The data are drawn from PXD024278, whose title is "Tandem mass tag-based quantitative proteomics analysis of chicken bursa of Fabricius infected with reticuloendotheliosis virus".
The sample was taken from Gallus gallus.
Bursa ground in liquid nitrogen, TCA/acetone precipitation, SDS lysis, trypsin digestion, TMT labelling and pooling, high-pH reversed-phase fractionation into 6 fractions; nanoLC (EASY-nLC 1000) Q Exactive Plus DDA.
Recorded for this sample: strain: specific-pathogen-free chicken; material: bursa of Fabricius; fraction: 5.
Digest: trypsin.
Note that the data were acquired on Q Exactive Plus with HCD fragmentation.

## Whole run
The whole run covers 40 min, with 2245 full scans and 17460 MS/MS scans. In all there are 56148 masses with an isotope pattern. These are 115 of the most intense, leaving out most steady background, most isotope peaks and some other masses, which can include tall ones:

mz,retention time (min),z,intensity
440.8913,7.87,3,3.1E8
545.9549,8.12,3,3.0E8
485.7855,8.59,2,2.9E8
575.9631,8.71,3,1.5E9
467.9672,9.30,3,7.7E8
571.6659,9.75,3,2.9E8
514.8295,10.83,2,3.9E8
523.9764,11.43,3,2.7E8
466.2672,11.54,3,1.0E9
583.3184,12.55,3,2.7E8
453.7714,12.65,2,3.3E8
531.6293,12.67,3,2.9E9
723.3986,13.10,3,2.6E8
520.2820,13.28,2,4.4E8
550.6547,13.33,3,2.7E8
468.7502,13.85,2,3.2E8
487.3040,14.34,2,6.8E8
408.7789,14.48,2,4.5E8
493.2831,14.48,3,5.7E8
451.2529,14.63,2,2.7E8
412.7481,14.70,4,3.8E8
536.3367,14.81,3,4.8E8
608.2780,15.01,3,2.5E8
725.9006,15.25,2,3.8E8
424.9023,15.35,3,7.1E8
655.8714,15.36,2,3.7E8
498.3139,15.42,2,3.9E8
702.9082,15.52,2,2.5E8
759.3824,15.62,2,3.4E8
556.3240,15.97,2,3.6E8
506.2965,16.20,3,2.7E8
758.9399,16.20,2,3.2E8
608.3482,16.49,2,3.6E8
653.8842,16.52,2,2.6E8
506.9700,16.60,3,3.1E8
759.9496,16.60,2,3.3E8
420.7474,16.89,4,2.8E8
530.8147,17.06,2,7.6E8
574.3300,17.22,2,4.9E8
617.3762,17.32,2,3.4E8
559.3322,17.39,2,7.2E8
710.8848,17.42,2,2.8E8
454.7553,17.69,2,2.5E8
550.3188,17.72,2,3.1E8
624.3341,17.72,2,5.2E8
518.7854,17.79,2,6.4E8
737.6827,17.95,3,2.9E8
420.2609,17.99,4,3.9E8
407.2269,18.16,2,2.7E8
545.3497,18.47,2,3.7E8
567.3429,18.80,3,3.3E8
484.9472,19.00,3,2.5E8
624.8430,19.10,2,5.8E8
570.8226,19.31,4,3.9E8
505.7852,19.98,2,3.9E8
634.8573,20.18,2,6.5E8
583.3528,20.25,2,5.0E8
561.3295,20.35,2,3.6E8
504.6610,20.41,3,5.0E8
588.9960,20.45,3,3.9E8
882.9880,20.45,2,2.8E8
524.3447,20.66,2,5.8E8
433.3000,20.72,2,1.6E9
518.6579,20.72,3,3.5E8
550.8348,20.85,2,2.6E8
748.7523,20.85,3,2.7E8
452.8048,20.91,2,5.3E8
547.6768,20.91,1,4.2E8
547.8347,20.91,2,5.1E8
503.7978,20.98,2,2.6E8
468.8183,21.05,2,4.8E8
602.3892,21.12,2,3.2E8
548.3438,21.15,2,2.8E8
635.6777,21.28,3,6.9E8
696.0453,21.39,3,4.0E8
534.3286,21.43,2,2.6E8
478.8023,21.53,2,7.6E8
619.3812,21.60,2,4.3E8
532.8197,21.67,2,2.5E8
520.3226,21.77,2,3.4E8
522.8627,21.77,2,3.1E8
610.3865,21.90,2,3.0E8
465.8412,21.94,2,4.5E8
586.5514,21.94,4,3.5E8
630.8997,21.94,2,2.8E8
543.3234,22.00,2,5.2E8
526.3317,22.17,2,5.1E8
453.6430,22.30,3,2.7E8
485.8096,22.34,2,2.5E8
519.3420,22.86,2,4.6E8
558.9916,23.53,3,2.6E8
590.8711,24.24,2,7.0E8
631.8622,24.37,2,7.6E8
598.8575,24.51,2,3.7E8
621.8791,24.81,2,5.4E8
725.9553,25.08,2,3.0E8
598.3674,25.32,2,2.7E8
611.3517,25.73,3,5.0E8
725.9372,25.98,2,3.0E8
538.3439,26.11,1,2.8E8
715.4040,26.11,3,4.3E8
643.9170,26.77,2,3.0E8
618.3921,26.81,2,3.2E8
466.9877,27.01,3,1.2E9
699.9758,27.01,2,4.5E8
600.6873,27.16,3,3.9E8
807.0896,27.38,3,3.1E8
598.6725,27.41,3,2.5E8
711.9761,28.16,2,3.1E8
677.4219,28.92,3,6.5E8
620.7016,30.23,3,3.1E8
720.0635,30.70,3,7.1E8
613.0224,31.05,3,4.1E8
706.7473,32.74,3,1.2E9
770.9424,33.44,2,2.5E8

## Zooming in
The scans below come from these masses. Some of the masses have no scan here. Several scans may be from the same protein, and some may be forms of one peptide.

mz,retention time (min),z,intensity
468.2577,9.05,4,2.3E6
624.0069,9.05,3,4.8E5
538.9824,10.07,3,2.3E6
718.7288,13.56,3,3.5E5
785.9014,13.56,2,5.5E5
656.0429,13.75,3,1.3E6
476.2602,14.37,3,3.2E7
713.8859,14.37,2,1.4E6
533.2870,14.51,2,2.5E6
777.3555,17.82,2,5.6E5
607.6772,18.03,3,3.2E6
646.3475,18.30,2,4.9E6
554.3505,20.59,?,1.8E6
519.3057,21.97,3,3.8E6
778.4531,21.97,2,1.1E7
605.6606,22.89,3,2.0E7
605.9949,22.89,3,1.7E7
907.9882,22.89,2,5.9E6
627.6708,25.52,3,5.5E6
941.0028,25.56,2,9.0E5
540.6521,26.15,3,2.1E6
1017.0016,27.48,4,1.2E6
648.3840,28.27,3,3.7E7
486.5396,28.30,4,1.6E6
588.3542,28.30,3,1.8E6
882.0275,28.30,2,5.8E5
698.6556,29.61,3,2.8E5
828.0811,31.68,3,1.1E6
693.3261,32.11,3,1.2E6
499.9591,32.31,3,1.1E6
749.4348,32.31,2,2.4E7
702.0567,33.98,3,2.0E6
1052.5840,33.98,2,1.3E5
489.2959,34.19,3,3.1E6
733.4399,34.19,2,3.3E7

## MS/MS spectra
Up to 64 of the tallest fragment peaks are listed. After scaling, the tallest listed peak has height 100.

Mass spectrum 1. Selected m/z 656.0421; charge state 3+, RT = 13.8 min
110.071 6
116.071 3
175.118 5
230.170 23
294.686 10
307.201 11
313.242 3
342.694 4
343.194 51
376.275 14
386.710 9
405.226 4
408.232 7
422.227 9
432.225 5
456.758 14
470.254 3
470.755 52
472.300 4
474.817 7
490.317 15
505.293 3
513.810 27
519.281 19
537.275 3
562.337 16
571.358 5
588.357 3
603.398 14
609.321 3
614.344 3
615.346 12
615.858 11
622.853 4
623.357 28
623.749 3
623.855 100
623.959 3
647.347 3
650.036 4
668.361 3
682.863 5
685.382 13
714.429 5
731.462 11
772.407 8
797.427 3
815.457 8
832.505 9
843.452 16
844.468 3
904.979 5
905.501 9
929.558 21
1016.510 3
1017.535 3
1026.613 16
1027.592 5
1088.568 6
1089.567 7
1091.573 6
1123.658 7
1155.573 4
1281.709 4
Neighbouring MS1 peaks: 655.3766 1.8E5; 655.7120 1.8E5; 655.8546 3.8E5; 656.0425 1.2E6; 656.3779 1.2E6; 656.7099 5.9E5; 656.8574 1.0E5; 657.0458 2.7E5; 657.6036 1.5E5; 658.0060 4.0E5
Plausible peptides:
* [+229.1629]-RPSN[+0.9840]SAPPPTQLNK[+229.1629] | almost certain, 98%
Fragment ions:
ion	m/z
tag ion	230.170
b4++	343.194
y1	376.275
b5++	386.710
b6++	422.227
b7++	470.755
y2	490.317
y7-NH3++	505.293
y7++	513.810
b8++	519.281
y8++	562.337
y3	603.398
b10-H2O++	609.321
precursor-H2O+++	650.036
b4-NH3	668.361
b4	685.382
y4-NH3	714.429
y4	731.462
b5	772.407
a6	815.457
y5	832.505
b6	843.452
y6	929.558
y7	1026.613
y8	1123.658

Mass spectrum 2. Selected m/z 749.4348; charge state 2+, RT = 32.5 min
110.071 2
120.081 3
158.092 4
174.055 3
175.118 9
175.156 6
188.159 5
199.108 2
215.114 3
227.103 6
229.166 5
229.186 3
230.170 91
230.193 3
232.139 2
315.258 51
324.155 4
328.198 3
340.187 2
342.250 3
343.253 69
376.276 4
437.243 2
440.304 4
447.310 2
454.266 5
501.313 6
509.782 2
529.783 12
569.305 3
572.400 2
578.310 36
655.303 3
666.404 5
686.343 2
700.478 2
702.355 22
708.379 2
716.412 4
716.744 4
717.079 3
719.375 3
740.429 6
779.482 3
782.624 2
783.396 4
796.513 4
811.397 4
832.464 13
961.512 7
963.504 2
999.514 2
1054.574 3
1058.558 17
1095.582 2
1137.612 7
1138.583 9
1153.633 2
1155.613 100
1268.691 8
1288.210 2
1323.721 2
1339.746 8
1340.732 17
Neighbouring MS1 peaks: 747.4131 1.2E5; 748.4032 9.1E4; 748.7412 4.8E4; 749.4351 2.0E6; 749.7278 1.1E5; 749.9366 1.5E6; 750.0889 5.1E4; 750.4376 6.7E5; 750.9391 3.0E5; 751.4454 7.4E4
Plausible peptides:
* [+229.1629]-LPPELW[+31.9898]GVLGR | highly likely, 90%
Fragment ions:
ion	m/z
y1-NH3	158.092
y1	175.118
int(PE-CO)	199.108
y2-NH3	215.114
int(PE)	227.103
tag ion	230.170
y2	232.139
a1	315.258
int(PPE)	324.155
y3-NH3	328.198
int(PEL)	340.187
b1	343.253
b2	440.304
y5	501.313
y9++	529.783
y10-H2O++	569.305
y10++	578.310
int(PPELW[+31.9898])	655.303
b4	666.404
y6-NH3	702.355
y6	719.375
precursor-H2O++	740.429
b5	779.482
y7	832.464
y8	961.512
b7	1054.574
y9	1058.558
y10-H2O	1137.612
y10-NH3	1138.583
b8	1153.633
y10	1155.613

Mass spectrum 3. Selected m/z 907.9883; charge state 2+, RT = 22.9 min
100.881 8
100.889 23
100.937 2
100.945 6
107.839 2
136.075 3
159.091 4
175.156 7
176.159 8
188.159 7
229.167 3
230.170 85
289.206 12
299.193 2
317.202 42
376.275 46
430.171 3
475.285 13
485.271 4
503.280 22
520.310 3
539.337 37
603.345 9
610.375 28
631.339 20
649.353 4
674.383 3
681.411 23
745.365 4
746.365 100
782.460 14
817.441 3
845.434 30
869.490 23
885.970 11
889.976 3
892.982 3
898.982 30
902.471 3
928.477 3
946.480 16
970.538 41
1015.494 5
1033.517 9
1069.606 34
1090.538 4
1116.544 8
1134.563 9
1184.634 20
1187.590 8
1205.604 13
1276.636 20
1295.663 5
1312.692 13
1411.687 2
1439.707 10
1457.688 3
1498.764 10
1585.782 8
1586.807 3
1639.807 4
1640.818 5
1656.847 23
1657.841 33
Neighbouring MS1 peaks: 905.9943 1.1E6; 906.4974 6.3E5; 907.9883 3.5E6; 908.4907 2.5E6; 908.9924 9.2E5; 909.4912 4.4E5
Plausible peptides:
* [+229.1629]-SWQDVTSTAAYK[+229.1629] | almost certain, 99%
Fragment ions:
ion	m/z
Imm-Y	136.075
Imm-W	159.091
tag ion	230.170
a1	289.206
b1	317.202
y1	376.275
int(WQD)	430.171
a2	475.285
b2-H2O	485.271
b2	503.280
y2	539.337
a3	603.345
y3	610.375
b3	631.339
y4	681.411
b4	746.365
y5	782.460
a5	817.441
b5	845.434
y6	869.490
precursor-H2O++	898.982
b6-H2O	928.477
b6	946.480
y7	970.538
b7-H2O	1015.494
b7	1033.517
y8	1069.606
b8-H2O	1116.544
b8	1134.563
y9	1184.634
b9-H2O	1187.590
b9	1205.604
b10	1276.636
y10-NH3	1295.663
y10	1312.692
b11	1439.707
y11	1498.764

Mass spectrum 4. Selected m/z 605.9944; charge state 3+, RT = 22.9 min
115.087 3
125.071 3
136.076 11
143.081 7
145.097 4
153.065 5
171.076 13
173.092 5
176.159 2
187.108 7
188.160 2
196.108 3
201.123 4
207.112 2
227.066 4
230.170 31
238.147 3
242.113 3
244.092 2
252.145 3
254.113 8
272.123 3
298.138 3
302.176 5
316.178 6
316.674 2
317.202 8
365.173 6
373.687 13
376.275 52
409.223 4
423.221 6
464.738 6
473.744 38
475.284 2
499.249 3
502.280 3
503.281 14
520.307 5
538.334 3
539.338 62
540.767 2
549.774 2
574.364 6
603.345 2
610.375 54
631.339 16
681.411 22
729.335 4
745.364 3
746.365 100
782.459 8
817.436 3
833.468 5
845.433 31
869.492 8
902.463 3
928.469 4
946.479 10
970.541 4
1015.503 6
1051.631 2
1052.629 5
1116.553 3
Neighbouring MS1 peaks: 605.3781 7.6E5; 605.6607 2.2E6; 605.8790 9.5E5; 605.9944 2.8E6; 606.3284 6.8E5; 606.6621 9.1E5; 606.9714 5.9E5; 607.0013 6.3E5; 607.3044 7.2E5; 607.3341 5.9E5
Plausible peptides:
* [+229.1629]-SWQDVTSTAAYK[+229.1629] with an M+1 precursor | almost certain, 99%
Fragment ions:
ion	m/z
int(AA-CO)	115.087
Imm-Y	136.076
int(AA)	143.081
int(TA-CO)	145.097
int(TA)	173.092
int(VT)	201.123
tag ion	230.170
int(QD)	244.092
b1	317.202
y1	376.275
a2	475.284
b2	503.281
y2	539.338
a3	603.345
y3	610.375
b3	631.339
y4	681.411
b4-NH3	729.335
b4	746.365
y5	782.459
a5	817.436
b5	845.433
y6	869.492
b6-H2O	928.469
b6	946.479
y7	970.541
b7-H2O	1015.503
b8-H2O	1116.553

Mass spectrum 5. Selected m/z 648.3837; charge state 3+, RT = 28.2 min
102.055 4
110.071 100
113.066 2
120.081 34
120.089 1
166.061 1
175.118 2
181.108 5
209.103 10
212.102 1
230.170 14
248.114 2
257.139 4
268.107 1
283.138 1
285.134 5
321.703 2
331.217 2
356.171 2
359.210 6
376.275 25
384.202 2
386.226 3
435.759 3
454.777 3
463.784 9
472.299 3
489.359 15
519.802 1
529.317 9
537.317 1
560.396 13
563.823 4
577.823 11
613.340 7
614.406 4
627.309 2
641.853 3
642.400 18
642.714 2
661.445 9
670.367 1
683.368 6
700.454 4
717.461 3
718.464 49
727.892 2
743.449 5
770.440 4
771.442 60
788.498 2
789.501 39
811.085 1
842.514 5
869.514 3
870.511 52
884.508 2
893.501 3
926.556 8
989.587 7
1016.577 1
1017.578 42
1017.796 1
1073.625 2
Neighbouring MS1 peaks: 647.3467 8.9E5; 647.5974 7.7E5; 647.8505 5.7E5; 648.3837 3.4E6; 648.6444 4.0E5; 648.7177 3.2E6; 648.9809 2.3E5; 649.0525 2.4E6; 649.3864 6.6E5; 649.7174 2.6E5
Plausible peptides:
* [+229.1629]-ELGLEVFHAGTALK[+229.1629] | almost certain, 99%
Fragment ions:
ion	m/z
Imm-E	102.055
Imm-H	110.071
Imm-F	120.081
int(HA-CO)	181.108
int(HA)	209.103
tag ion	230.170
int(FH-CO)	257.139
int(FH)	285.134
a1	331.217
int(FHA)	356.171
b1	359.210
y1	376.275
int(VFH)	384.202
y7-H2O++	454.777
y7++	463.784
b2	472.299
y2	489.359
b3	529.317
y8++	537.317
y3	560.396
b8++	577.823
b9++	613.340
a4	614.406
b10++	641.853
b4	642.400
y4	661.445
b11-H2O++	683.368
y5-H2O	700.454
y5	718.464
b12++	727.892
a5	743.449
b5	771.442
y6	789.501
a6	842.514
b6	870.511
y7	926.556
a7	989.587
b7	1017.578
y8	1073.625

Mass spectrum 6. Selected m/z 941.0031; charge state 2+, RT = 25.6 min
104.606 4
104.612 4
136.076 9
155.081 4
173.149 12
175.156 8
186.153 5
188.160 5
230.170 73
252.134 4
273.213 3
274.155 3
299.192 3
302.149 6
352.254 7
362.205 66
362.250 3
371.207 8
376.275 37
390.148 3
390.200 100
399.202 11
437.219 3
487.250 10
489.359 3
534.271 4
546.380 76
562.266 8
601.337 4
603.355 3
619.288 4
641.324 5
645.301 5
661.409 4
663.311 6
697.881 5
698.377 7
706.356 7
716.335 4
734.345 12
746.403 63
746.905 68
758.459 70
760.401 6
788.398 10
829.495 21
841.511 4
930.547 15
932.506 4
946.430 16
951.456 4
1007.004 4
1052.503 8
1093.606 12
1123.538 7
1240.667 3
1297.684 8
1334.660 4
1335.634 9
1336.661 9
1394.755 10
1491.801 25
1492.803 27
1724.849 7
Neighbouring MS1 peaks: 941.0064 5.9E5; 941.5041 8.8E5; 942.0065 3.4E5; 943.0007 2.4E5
Plausible peptides:
* [+229.1629]-C[+57.0215]PPGFYTAPDGLK[+229.1629] | almost certain, 99%
Fragment ions:
ion	m/z
Imm-Y	136.076
int(PG)	155.081
tag ion	230.170
int(PPG)	252.134
int(PGF)	302.149
a1	362.205
y1	376.275
b1	390.200
int(PPGF)	399.202
b2	487.250
y2	489.359
y3	546.380
int(PPGFY)	562.266
b4	641.324
y4	661.409
int(PPGFYT)	663.311
y11++	697.881
y11++ isotope	698.377
y12++	746.403
y12++ isotope	746.905
y5	758.459
a5	760.401
b5	788.398
y6	829.495
y7	930.547
b6	951.456
b7	1052.503
y8	1093.606
b8	1123.538
y9	1240.667
y10	1297.684
b10	1335.634
y11	1394.755
y12	1491.801
y12 isotope	1492.803

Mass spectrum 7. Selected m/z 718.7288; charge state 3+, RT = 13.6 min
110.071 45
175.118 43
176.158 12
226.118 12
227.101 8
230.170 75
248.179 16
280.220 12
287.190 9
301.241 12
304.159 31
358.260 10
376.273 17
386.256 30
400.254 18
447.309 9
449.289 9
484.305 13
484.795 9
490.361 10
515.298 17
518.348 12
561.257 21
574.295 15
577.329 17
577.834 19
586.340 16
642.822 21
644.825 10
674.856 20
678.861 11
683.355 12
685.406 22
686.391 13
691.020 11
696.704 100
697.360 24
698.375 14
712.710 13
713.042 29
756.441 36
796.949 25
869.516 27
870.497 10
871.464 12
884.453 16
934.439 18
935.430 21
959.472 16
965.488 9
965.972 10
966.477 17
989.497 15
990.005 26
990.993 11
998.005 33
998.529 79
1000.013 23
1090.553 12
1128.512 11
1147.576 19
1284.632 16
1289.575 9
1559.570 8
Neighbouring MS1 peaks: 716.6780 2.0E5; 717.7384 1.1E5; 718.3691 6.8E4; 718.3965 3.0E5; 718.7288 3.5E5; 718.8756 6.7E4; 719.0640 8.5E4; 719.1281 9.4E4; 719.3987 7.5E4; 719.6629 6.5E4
Plausible peptides:
* [+229.1629]-GVEAVAIHGGK[+229.1629]DQEER with an M+1 precursor | almost certain, 99%
Fragment ions:
ion	m/z
Imm-H	110.071
y1	175.118
tag ion	230.170
b1	287.190
y2	304.159
a2	358.260
b2	386.256
b3	515.298
y4	561.257
y8++	574.295
b4	586.340
y9++	642.822
b5	685.406
precursor-NH3+++	712.710
precursor-NH3+++ isotope	713.042
b6	756.441
b12++	796.949
b7	869.516
y14++	884.453
b15++	990.005
y7	1090.553
y8	1147.576
y9	1284.632

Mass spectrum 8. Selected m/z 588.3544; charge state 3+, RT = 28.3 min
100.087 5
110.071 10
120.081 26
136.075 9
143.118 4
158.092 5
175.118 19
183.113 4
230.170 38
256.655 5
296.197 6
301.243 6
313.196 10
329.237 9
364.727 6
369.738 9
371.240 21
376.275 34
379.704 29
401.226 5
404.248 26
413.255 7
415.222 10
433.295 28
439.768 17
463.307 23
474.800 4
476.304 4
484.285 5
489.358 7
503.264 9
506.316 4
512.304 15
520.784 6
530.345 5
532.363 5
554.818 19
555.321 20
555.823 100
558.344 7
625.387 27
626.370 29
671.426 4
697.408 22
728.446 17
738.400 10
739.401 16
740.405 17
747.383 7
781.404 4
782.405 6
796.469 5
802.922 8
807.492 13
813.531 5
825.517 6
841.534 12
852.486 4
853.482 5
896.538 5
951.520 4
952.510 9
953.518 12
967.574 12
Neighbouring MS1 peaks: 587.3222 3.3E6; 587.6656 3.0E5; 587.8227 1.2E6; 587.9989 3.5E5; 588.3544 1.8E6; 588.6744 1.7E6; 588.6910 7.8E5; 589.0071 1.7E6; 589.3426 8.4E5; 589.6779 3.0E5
Plausible peptides:
* [+229.1629]-GPQLLSAAVAYSK[+229.1629] | almost certain, 99%
Fragment ions:
ion	m/z
Imm-Y	136.075
tag ion	230.170
y1	376.275
y2	463.307
b3	512.304
b4	625.387
y3	626.370
y4	697.408
y5	796.469
b6-H2O	807.492
b7	896.538
b8	967.574

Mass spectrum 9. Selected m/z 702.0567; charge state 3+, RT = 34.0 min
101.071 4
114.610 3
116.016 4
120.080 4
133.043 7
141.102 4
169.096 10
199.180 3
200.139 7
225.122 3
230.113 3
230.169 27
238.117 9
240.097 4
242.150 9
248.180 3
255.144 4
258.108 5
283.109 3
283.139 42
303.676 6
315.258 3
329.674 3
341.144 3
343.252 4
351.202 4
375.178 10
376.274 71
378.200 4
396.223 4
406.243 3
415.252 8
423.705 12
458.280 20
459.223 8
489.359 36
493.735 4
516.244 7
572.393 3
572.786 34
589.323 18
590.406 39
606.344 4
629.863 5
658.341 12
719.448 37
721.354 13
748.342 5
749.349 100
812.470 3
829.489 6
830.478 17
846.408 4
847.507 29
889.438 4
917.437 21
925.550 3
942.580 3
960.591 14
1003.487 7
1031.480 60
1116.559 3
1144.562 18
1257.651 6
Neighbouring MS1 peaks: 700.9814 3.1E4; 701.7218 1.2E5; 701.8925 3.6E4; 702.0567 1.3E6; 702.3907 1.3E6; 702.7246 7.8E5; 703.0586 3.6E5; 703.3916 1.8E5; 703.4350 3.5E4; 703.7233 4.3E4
Plausible peptides:
* [+229.1629]-IDMC[+57.0215]PANILQETLK[+229.1629] | almost certain, 99%
Fragment ions:
ion	m/z
Imm-Q	101.071
Imm-C(cam)	133.043
int(PA-CO)	141.102
int(PA)	169.096
int(QE-CO)	230.113
tag ion	230.169
int(QE-H2O)	240.097
int(LQ)	242.150
int(QE)	258.108
int(PAN)	283.139
a1	315.258
b1	343.252
y1	376.274
int(PANI)	396.223
y5-H2O++	415.252
b2	458.280
y2	489.359
y3-H2O	572.393
b3	589.323
y3	590.406
y4	719.448
a4	721.354
b4	749.349
y5-H2O	829.489
y5-NH3	830.478
b5	846.408
y5	847.507
b6	917.437
y6-H2O	942.580
y6	960.591
a7	1003.487
b7	1031.480
b8	1144.562
b9	1257.651

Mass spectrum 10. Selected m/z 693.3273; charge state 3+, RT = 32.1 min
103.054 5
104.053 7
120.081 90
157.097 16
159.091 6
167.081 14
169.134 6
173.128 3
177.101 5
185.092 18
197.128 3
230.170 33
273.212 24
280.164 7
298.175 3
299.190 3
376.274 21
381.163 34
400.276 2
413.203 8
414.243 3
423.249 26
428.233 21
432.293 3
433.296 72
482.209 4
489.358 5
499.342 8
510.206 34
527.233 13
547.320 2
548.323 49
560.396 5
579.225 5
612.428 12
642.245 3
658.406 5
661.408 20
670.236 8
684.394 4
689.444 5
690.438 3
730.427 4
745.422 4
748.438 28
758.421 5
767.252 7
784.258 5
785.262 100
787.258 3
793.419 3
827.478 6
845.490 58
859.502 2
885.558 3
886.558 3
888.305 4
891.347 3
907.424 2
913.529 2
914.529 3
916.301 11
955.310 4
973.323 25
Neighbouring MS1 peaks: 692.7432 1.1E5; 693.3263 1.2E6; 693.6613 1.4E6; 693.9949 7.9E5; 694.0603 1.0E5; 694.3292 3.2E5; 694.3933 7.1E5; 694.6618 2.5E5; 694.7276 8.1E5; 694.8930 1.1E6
Plausible peptides:
* [+229.1629]-C[+47.9847]EC[+57.0215]DMGFLPSLDGK[+229.1629] | highly likely, 90%
Fragment ions:
ion	m/z
Imm-M	104.053
Imm-F	120.081
int(PS-CO)	157.097
int(PS-H2O)	167.081
int(PS)	185.092
tag ion	230.170
int(LPS-H2O)	280.164
int(LPS)	298.175
y1	376.274
b1	381.163
int(PSLD)	413.203
y6-H2O++	414.243
y6++	423.249
y2	433.296
a2	482.209
b2	510.206
y3	548.323
a3	642.245
y4	661.408
b3	670.236
y5-H2O	730.427
y5	748.438
b4-H2O	767.252
b4	785.262
y6-H2O	827.478
y6	845.490
a5	888.305
b5	916.301
b6-H2O	955.310
b6	973.323

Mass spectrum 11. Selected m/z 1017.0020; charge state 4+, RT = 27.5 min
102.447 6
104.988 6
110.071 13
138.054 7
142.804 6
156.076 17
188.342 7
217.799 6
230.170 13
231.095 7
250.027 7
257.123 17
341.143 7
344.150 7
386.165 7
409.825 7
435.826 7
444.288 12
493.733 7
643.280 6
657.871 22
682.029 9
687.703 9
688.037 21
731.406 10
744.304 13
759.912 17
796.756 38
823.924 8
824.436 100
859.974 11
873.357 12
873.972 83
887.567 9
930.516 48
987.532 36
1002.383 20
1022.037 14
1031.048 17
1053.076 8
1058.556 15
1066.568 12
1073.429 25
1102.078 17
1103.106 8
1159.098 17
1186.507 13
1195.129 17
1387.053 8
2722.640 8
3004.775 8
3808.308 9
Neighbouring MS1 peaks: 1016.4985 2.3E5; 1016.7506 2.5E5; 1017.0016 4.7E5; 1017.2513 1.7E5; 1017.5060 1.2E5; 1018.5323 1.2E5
Plausible peptides:
* [+229.1629]-VGGSK[+229.1629]PASGDFGEVLNSAANASATETIAEETQEETH with an M+2 precursor | almost certain, 98%
Fragment ions:
ion	m/z
Imm-H	110.071
y1	156.076
tag ion	230.170
int(TE)	231.095
y2	257.123
y3	386.165
b5++	444.288
b10++	657.871
b11++	731.406
y6	744.304
b12++	759.912
b13++	824.436
y7	873.357
b14++	873.972
b5	887.567
b15++	930.516
b16++	987.532
y8	1002.383
b17-H2O++	1022.037
b17++	1031.048
b18++	1066.568
y9	1073.429
b19++	1102.078
b20++	1159.098
y10	1186.507

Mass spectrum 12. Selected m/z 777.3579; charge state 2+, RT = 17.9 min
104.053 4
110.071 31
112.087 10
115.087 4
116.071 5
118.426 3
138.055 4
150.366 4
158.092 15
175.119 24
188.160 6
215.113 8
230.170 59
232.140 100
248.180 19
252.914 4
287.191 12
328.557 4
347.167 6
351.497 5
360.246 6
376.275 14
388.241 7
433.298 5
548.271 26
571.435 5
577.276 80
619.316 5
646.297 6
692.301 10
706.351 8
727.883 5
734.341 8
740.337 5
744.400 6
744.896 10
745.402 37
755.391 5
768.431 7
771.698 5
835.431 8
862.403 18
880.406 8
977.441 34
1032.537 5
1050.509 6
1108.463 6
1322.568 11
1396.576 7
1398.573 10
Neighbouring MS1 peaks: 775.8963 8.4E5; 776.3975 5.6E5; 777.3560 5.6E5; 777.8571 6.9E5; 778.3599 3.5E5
Plausible peptides:
* [+229.1629]-GTC[+57.0215]WQN[+0.9840]MVDGR | almost certain, 99%
Fragment ions:
ion	m/z
Imm-M	104.053
Imm-R-NH3	112.087
y1-NH3	158.092
y1	175.119
y2-NH3	215.113
tag ion	230.170
y2	232.140
b1	287.191
y3	347.167
a2	360.246
b2	388.241
b3	548.271
y5	577.276
y6	692.301
a4	706.351
b4	734.341
b5	862.403
b6	977.441
b7	1108.463
b9	1322.568

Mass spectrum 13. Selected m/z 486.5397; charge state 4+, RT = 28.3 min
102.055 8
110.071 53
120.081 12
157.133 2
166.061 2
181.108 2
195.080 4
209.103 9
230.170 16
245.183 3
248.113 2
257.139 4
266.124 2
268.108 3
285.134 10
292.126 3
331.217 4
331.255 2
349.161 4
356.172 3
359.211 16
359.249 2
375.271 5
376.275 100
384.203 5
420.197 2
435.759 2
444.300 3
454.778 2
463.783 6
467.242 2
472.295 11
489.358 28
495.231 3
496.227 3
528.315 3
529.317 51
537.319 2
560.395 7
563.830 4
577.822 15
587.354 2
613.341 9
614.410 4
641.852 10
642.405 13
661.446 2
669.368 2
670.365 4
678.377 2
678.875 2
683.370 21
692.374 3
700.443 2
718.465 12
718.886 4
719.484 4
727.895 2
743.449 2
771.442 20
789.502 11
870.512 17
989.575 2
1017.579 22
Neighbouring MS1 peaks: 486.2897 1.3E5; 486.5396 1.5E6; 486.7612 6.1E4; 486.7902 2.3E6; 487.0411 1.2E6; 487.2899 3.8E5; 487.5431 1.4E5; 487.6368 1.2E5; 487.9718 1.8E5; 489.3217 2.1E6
Same neutral mass as scan 5, at another charge and at about the same time. The peaks in common include scan 5's y1, y2, y3, y4, y5, y6, y7++ and y8++.
Plausible peptides:
* [+229.1629]-ELGLEVFHAGTALK[+229.1629] | almost certain, 99%
Fragment ions:
ion	m/z
Imm-E	102.055
Imm-H	110.071
Imm-F	120.081
int(HA-CO)	181.108
int(HA)	209.103
tag ion	230.170
y2++	245.183
int(FH-CO)	257.139
int(HAG)	266.124
int(FH)	285.134
a1	331.217
int(FHA)	356.172
b1	359.211
y1-NH3	359.249
y1	376.275
int(VFH)	384.203
a2	444.300
y7-H2O++	454.778
y7++	463.783
b2	472.295
y2	489.358
y8-H2O++	528.315
b3	529.317
y8++	537.319
y3	560.395
b8++	577.822
b9++	613.341
a4	614.410
b10++	641.852
b4	642.405
y4	661.446
b11-H2O++	683.370
b11++	692.374
y5	718.465
b12-H2O++	718.886
b12++	727.895
a5	743.449
b5	771.442
y6	789.502
b6	870.512
b7	1017.579

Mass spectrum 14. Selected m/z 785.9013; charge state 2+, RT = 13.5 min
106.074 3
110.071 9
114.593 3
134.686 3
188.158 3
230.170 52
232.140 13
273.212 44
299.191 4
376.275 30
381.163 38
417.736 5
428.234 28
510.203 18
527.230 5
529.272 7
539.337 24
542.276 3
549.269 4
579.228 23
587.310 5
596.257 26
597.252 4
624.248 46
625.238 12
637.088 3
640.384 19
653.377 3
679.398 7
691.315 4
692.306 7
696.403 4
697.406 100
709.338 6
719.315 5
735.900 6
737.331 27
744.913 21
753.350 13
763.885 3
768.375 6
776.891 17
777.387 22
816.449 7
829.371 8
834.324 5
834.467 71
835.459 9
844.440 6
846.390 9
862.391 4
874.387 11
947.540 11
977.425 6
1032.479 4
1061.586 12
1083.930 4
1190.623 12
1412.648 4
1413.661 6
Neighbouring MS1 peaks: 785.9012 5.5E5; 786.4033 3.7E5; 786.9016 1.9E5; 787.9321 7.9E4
Plausible peptides:
* [+229.1629]-C[+47.9847]ENLHGTYK[+229.1629] | highly likely, 90%
Fragment ions:
ion	m/z
Imm-H	110.071
tag ion	230.170
y1	376.275
b1	381.163
y5++	417.736
b2	510.203
y2	539.337
y8-NH3++	587.310
a3	596.257
b3	624.248
y3	640.384
y4-H2O	679.398
y4	697.406
a4	709.338
b4-H2O	719.315
b4	737.331
precursor-H2O++	776.891
precursor-NH3++	777.387
y5-H2O	816.449
y5	834.467
a5	846.390
b5	874.387
y6	947.540
y7	1061.586
y8	1190.623

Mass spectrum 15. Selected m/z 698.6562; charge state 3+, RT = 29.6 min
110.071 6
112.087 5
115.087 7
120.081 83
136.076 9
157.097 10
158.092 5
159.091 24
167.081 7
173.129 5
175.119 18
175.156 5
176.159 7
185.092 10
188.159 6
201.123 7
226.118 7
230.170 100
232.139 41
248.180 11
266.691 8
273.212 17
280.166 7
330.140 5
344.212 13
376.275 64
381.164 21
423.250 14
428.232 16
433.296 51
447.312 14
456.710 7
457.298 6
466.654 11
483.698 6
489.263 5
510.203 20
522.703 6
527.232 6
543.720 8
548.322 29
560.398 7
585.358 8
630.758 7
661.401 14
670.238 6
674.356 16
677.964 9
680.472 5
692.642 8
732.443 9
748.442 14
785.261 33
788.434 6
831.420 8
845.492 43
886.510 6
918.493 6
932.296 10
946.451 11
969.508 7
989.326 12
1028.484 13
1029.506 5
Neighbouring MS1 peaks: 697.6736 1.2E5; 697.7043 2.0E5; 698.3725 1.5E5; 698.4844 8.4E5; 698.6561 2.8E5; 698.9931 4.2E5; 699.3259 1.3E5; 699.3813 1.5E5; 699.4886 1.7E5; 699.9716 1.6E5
Relative to scan 10, the neutral mass is about 15.99 Da heavier. The peaks in common include scan 10's b4, y1, y2, y3, y4, y5, y6 and y6++. Moved by the same mass: scan 10's b5 to 932.296, b6 to 989.326.
Plausible peptides:
* [+229.1629]-C[+47.9847]EC[+57.0215]DM[+15.9949]GFLPSLDGK[+229.1629] | highly likely, 90%
Fragment ions:
ion	m/z
Imm-F	120.081
int(PS-CO)	157.097
int(PS-H2O)	167.081
int(SL-CO)	173.129
int(PS)	185.092
int(SL)	201.123
tag ion	230.170
y1	376.275
b1	381.164
y6++	423.250
y2	433.296
b2	510.203
y3	548.322
y4	661.401
b3	670.238
precursor-H2O+++	692.642
y5	748.442
b4	785.261
y6	845.492
b5	932.296
b6	989.326

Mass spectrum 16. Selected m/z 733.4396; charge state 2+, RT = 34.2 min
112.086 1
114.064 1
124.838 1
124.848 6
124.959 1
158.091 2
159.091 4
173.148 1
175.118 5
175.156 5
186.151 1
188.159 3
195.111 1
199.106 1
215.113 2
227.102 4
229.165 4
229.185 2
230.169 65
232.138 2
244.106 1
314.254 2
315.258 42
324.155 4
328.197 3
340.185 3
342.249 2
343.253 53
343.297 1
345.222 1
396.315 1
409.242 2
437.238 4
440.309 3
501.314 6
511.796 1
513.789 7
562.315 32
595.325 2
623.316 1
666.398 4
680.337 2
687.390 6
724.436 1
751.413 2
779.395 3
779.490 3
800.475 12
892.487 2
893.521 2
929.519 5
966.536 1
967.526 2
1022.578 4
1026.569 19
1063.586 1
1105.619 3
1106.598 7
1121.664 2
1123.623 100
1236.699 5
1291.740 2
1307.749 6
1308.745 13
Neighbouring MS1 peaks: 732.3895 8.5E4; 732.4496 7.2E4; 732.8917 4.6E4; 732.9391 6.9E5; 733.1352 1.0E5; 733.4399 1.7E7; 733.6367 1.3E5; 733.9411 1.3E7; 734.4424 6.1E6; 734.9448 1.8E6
Relative to scan 2, the neutral mass is about 31.99 Da lighter. Shared peaks include scan 2's b1, b2, b4, b5, y1, y2 and y5. Moved by the same mass: scan 2's b7 to 1022.578, b8 to 1121.664, y6 to 687.390, y7 to 800.475, y8 to 929.519.
Plausible peptides:
* [+229.1629]-LPPELWGVLGR | almost certain, 99%
Fragment ions:
ion	m/z
Imm-R-NH3	112.086
y1-NH3	158.091
Imm-W	159.091
y1	175.118
int(PP)	195.111
int(PE-CO)	199.106
y2-NH3	215.113
int(PE)	227.102
tag ion	230.169
y2	232.138
int(WG)	244.106
a1	315.258
int(PPE)	324.155
y3-NH3	328.197
int(PEL)	340.185
b1	343.253
y3	345.222
int(PPEL)	437.238
b2	440.309
y5	501.314
y9++	513.789
y10++	562.315
int(PPELW)	623.316
b4	666.398
int(PPELWG)	680.337
y6	687.390
precursor-H2O++	724.436
b5	779.490
y7	800.475
y8	929.519
b7	1022.578
y9	1026.569
y10-H2O	1105.619
y10-NH3	1106.598
b8	1121.664
y10	1123.623
b10	1291.740

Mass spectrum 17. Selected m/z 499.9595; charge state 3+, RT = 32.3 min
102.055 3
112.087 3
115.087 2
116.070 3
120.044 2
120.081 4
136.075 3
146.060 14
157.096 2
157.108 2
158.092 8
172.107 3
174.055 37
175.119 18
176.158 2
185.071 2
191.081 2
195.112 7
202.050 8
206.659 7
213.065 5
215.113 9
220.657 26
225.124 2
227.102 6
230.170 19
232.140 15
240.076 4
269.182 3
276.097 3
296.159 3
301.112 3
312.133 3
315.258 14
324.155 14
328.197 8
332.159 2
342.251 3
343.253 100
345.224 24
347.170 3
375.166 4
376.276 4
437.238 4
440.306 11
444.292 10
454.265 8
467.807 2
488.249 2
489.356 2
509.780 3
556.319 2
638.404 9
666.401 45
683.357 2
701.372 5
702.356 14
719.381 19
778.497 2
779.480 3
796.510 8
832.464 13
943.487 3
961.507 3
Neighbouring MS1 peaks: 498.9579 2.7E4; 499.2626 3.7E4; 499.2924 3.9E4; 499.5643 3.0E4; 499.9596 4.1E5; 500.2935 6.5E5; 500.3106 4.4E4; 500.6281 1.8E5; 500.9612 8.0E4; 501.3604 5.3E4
The same neutral mass as scan 2, in a different charge state and at about the same time. Shared peaks include that scan's b2, b4, b5, y1, y2, y6, y7 and y8.
Plausible peptides:
* [+229.1629]-LPPELW[+31.9898]GVLGR | highly likely, 90%
Fragment ions:
ion	m/z
Imm-E	102.055
Imm-R-NH3	112.087
int(GV)	157.096
y1-H2O	157.108
y1-NH3	158.092
y1	175.119
int(PP)	195.112
y2-NH3	215.113
int(PE)	227.102
tag ion	230.170
y2	232.140
int(W[+31.9898]G)	276.097
a1	315.258
int(PPE)	324.155
y3-NH3	328.197
int(LW[+31.9898])	332.159
b1	343.253
y3	345.224
int(W[+31.9898]GV)	375.166
int(PPEL)	437.238
b2	440.306
y4	444.292
int(LW[+31.9898]GV)	488.249
a4	638.404
b4	666.401
y6-NH3	702.356
y6	719.381
b5	779.480
y7	832.464
y8	961.507

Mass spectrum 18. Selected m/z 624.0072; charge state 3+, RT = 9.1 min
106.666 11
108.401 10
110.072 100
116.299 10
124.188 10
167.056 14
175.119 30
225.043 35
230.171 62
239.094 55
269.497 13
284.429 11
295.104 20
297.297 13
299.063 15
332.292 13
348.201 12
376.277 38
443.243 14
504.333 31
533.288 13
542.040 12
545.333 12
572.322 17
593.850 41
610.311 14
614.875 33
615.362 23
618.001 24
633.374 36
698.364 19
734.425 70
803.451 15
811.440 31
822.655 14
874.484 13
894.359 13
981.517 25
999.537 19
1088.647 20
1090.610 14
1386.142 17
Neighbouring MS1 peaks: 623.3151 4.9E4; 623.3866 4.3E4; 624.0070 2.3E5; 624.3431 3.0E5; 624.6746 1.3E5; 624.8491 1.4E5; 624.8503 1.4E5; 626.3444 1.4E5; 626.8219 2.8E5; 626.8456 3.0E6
Plausible peptides:
* [+229.1629]-HTTELSTHTEGAK[+229.1629] | almost certain, 99%
Fragment ions:
ion	m/z
Imm-H	110.072
tag ion	230.171
y1	376.277
y3	504.333
b9-H2O++	610.311
y4-H2O	615.362
precursor-H2O+++	618.001
y4	633.374
b4	698.364
y5	734.425
b5	811.440
b7-H2O	981.517
b7	999.537

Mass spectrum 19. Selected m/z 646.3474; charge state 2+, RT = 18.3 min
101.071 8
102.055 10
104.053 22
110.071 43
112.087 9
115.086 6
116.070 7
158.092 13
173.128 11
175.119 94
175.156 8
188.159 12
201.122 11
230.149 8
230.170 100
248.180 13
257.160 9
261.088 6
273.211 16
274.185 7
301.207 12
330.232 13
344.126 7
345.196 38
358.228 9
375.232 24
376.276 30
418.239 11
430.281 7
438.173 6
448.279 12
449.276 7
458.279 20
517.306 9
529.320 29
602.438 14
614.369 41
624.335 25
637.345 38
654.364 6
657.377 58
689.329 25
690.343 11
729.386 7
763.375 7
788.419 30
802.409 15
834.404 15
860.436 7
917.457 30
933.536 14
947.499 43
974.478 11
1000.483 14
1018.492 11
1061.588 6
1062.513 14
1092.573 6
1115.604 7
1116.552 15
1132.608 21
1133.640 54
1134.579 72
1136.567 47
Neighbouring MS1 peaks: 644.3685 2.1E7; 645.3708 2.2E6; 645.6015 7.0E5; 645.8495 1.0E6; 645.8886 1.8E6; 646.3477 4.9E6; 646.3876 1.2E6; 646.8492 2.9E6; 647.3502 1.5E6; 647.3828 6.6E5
Plausible peptides:
* [+229.1629]-DLAQMETVR | almost certain, 99%
Fragment ions:
ion	m/z
Imm-Q	101.071
Imm-E	102.055
Imm-M	104.053
Imm-R-NH3	112.087
y1-NH3	158.092
y1	175.119
tag ion	230.170
y2-NH3	257.160
y2	274.185
b1	345.196
y3	375.232
a2	430.281
b2	458.279
b3	529.320
precursor-H2O++	637.345
b4	657.377
y6	763.375
b5	788.419
y7	834.404
b6	917.457
y8	947.499
b7-H2O	1000.483
b7	1018.492

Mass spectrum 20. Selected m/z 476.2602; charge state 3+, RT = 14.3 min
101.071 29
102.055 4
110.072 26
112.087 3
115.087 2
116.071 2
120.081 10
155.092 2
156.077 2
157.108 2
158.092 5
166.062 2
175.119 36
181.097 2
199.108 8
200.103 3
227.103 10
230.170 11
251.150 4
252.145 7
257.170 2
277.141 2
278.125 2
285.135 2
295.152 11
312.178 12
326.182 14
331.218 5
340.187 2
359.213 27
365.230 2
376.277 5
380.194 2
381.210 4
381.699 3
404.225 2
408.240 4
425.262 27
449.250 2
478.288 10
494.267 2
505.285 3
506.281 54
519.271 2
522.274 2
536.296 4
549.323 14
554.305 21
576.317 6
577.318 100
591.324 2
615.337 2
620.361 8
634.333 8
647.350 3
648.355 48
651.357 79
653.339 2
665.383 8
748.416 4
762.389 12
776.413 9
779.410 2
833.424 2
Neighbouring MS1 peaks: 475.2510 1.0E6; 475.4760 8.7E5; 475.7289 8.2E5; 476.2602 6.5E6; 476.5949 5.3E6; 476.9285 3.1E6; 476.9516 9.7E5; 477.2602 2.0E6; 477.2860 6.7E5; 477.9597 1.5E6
Plausible peptides:
* [+229.1629]-EFAAQPEIHR | almost certain, 99%
Fragment ions:
ion	m/z
Imm-Q	101.071
Imm-E	102.055
Imm-H	110.072
Imm-R-NH3	112.087
Imm-F	120.081
y1-H2O	157.108
y1-NH3	158.092
y1	175.119
int(PE-CO)	199.108
int(AQ)	200.103
int(PE)	227.103
tag ion	230.170
int(IH)	251.150
y2-NH3	295.152
y2	312.178
y5++	326.182
a1	331.218
int(PEI)	340.187
b1	359.213
int(EIH)	380.194
y6-H2O++	381.210
y6-NH3++	381.699
y3-NH3	408.240
y3	425.262
a2	478.288
b2	506.281
y4-H2O	536.296
a3	549.323
y4	554.305
b3	577.318
a4	620.361
y5-NH3	634.333
b4	648.355
y5	651.357
a5	748.416
y6-NH3	762.389
b5	776.413
y6	779.410
y7-NH3	833.424

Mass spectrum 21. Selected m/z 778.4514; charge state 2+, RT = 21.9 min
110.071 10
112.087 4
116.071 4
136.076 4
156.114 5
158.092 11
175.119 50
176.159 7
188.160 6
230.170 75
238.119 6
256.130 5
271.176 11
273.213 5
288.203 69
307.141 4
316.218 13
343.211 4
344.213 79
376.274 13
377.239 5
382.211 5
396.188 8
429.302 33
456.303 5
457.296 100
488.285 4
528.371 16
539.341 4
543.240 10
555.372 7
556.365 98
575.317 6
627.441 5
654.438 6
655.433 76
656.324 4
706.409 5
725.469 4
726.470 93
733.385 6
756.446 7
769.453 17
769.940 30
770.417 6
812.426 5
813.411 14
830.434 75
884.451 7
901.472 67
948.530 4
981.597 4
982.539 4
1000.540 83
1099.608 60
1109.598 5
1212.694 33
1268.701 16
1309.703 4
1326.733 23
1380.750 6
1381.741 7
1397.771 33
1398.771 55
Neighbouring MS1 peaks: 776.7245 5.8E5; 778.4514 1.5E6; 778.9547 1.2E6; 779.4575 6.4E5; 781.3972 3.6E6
Plausible peptides:
* [+229.1629]-NLVVAPGTSAELR | almost certain, 99%
Fragment ions:
ion	m/z
Imm-R-NH3	112.087
y1-NH3	158.092
y1	175.119
tag ion	230.170
int(PGT-H2O)	238.119
int(PGT)	256.130
y2-NH3	271.176
y2	288.203
a1	316.218
b1	344.213
a2	429.302
b2	457.296
y4	488.285
a3	528.371
b3-NH3	539.341
int(PGTSAE)	543.240
b3	556.365
y5	575.317
a4	627.441
b4	655.433
b5	726.470
y7	733.385
precursor-H2O++	769.453
precursor-NH3++	769.940
y8-H2O	812.426
y8-NH3	813.411
y8	830.434
y9-NH3	884.451
y9	901.472
b8	981.597
y10-H2O	982.539
y10	1000.540
y11	1099.608
y12	1212.694
b11	1268.701

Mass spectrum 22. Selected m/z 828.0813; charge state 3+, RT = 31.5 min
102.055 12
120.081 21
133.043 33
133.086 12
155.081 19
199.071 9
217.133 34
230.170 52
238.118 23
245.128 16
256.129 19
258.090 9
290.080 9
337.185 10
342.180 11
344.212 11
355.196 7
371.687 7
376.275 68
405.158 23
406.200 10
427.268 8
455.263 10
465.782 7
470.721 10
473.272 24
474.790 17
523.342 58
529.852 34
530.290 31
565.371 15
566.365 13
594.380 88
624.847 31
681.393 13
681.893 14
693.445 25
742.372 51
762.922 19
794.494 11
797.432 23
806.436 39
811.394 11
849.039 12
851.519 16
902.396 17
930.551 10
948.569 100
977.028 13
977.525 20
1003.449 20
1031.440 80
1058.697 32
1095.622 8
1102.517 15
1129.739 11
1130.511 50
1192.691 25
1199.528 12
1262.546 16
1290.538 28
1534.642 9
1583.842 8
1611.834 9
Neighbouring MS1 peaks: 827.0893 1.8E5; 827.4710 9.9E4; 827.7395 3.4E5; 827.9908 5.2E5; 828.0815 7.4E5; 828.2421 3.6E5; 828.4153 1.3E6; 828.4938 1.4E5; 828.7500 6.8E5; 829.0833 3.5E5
Plausible peptides:
* [+229.1629]-GWGPN[+0.9840]C[+57.0215]EVC[+57.0215]PFPGTVAFK[+229.1629] | almost certain, 98%
Fragment ions:
ion	m/z
Imm-E	102.055
Imm-F	120.081
Imm-C(cam)	133.043
int(GP)	155.081
int(PF-CO)	217.133
tag ion	230.170
int(PGT-H2O)	238.118
int(PF)	245.128
int(PGT)	256.129
int(C[+57.0215]P)	258.090
int(C[+57.0215]E)	290.080
int(PFP)	342.180
int(PGTV)	355.196
y1	376.275
int(C[+57.0215]PF)	405.158
b2-H2O	455.263
y7-H2O++	465.782
b2	473.272
y7++	474.790
y2	523.342
b3	530.290
y3	594.380
y4	693.445
b5	742.372
y5	794.494
y6	851.519
b6	902.396
y7-H2O	930.551
y7	948.569
a7	1003.449
b7	1031.440
a8	1102.517
b8	1130.511
y9	1192.691
a9	1262.546
b9	1290.538
b11	1534.642

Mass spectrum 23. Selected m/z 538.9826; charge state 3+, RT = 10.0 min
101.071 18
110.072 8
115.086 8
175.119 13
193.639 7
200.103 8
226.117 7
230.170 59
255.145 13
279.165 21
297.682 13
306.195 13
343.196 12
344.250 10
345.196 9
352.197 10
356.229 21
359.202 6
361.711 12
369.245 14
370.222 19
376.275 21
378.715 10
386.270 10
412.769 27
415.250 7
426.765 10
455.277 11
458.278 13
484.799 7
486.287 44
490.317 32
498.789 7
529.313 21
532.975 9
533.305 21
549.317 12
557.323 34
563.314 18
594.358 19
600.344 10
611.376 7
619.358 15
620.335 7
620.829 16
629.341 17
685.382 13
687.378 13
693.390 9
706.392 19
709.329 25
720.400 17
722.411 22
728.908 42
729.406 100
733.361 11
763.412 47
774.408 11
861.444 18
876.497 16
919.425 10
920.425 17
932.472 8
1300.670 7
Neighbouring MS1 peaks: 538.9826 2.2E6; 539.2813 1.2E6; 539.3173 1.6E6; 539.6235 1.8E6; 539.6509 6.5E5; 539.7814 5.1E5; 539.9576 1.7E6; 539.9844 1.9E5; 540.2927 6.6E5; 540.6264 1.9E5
Plausible peptides:
* [+229.1629]-RPQQLGSENK[+229.1629] | almost certain, 99%
Fragment ions:
ion	m/z
Imm-Q	101.071
b1++	193.639
tag ion	230.170
b3-NH3++	297.682
b3++	306.195
b4-NH3++	361.711
b4++	370.222
y1	376.275
b1	386.270
b5++	426.765
b6++	455.277
y2	490.317
b7++	498.789
precursor-H2O+++	532.975
precursor-NH3+++	533.305
b8++	563.314
b3-NH3	594.358
b3	611.376
y3	619.358
b9++	620.335
y4	706.392
b4-NH3	722.411
y5	763.412
y6	876.497
Probably co-isolated: [+229.1629]-GAGAAQASSSAAVSPR, charge 3, m/z 539.62; its peaks: y1 175.119, y3 359.202, b3 415.250, b4 486.287, b5 557.323, y6 600.344, b6 685.382, y7 687.378, y8 774.408, y9 861.444, y10 932.472

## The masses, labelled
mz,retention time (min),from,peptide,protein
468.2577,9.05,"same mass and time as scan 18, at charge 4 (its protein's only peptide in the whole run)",[+229.1629]-HTTELSTHTEGAK[+229.1629],TTC37 (rests on one peptide)
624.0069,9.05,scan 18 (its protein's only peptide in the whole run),[+229.1629]-HTTELSTHTEGAK[+229.1629],TTC37 (rests on one peptide)
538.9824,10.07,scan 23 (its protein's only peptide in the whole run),[+229.1629]-RPQQLGSENK[+229.1629],TK1 (rests on one peptide)
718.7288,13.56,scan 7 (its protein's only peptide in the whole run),[+229.1629]-GVEAVAIHGGK[+229.1629]DQEER with an M+1 precursor,DDX41 (rests on one peptide)
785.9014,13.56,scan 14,[+229.1629]-C[+47.9847]ENLHGTYK[+229.1629],FBN1
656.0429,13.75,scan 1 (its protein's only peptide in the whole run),[+229.1629]-RPSN[+0.9840]SAPPPTQLNK[+229.1629],PPP2R5D (rests on one peptide)
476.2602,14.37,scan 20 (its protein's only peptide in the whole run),[+229.1629]-EFAAQPEIHR,SACM1L (rests on one peptide)
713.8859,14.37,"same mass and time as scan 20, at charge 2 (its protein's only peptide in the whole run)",[+229.1629]-EFAAQPEIHR,SACM1L (rests on one peptide)
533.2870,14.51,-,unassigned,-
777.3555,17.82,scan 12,[+229.1629]-GTC[+57.0215]WQN[+0.9840]MVDGR,FBN1
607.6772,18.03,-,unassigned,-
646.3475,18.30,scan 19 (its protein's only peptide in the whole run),[+229.1629]-DLAQMETVR,DYSF (rests on one peptide)
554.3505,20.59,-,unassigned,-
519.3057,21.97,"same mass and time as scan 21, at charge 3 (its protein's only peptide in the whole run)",[+229.1629]-NLVVAPGTSAELR,TAPBP (rests on one peptide)
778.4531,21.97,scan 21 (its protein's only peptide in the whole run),[+229.1629]-NLVVAPGTSAELR,TAPBP (rests on one peptide)
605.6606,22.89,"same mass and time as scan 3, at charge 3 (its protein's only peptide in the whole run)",[+229.1629]-SWQDVTSTAAYK[+229.1629],TPD52 (rests on one peptide)
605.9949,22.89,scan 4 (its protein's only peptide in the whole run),[+229.1629]-SWQDVTSTAAYK[+229.1629] with an M+1 precursor,TPD52 (rests on one peptide)
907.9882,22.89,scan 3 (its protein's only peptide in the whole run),[+229.1629]-SWQDVTSTAAYK[+229.1629],TPD52 (rests on one peptide)
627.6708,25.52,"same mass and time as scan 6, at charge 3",[+229.1629]-C[+57.0215]PPGFYTAPDGLK[+229.1629],FBN1
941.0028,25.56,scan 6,[+229.1629]-C[+57.0215]PPGFYTAPDGLK[+229.1629],FBN1
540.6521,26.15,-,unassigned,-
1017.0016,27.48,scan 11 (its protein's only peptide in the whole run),[+229.1629]-VGGSK[+229.1629]PASGDFGEVLNSAANASATETIAEETQEETH with an M+2 precursor,TPD52 (rests on one peptide)
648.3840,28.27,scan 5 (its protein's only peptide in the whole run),[+229.1629]-ELGLEVFHAGTALK[+229.1629],GART (rests on one peptide)
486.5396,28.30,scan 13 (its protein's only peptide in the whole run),[+229.1629]-ELGLEVFHAGTALK[+229.1629],GART (rests on one peptide)
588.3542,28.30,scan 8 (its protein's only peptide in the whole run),[+229.1629]-GPQLLSAAVAYSK[+229.1629],ATP5L (rests on one peptide)
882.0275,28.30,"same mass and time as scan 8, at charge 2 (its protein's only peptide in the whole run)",[+229.1629]-GPQLLSAAVAYSK[+229.1629],ATP5L (rests on one peptide)
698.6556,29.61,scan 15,[+229.1629]-C[+47.9847]EC[+57.0215]DM[+15.9949]GFLPSLDGK[+229.1629],FBN1
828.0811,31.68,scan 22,[+229.1629]-GWGPN[+0.9840]C[+57.0215]EVC[+57.0215]PFPGTVAFK[+229.1629],FBN1
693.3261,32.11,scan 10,[+229.1629]-C[+47.9847]EC[+57.0215]DMGFLPSLDGK[+229.1629],FBN1
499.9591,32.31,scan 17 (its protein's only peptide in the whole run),[+229.1629]-LPPELW[+31.9898]GVLGR,Calpain small subunit (O42134) (rests on one peptide)
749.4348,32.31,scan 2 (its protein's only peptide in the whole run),[+229.1629]-LPPELW[+31.9898]GVLGR,Calpain small subunit (O42134) (rests on one peptide)
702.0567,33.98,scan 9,[+229.1629]-IDMC[+57.0215]PANILQETLK[+229.1629],GTPBP1
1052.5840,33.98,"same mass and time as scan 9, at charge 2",[+229.1629]-IDMC[+57.0215]PANILQETLK[+229.1629],GTPBP1
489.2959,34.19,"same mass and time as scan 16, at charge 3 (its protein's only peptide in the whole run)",[+229.1629]-LPPELWGVLGR,Calpain small subunit (O42134) (rests on one peptide)
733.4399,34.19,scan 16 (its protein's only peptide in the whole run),[+229.1629]-LPPELWGVLGR,Calpain small subunit (O42134) (rests on one peptide)

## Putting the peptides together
- Scans 3, 4 and 11: 2 peptides of Tumor protein D52 (TPD52, A0A8V0XME1). These scans cover residues 121-132 and 197-232 of its 232 residues.
- Scans 6, 10, 12, 14, 15 and 22: 5 peptides of Fibrillin-1 (FBN1, A0A8V0ZDK1). These scans cover residues 318-330, 738-746, 850-860, 1427-1440 and 2368-2385 of its 2869 residues.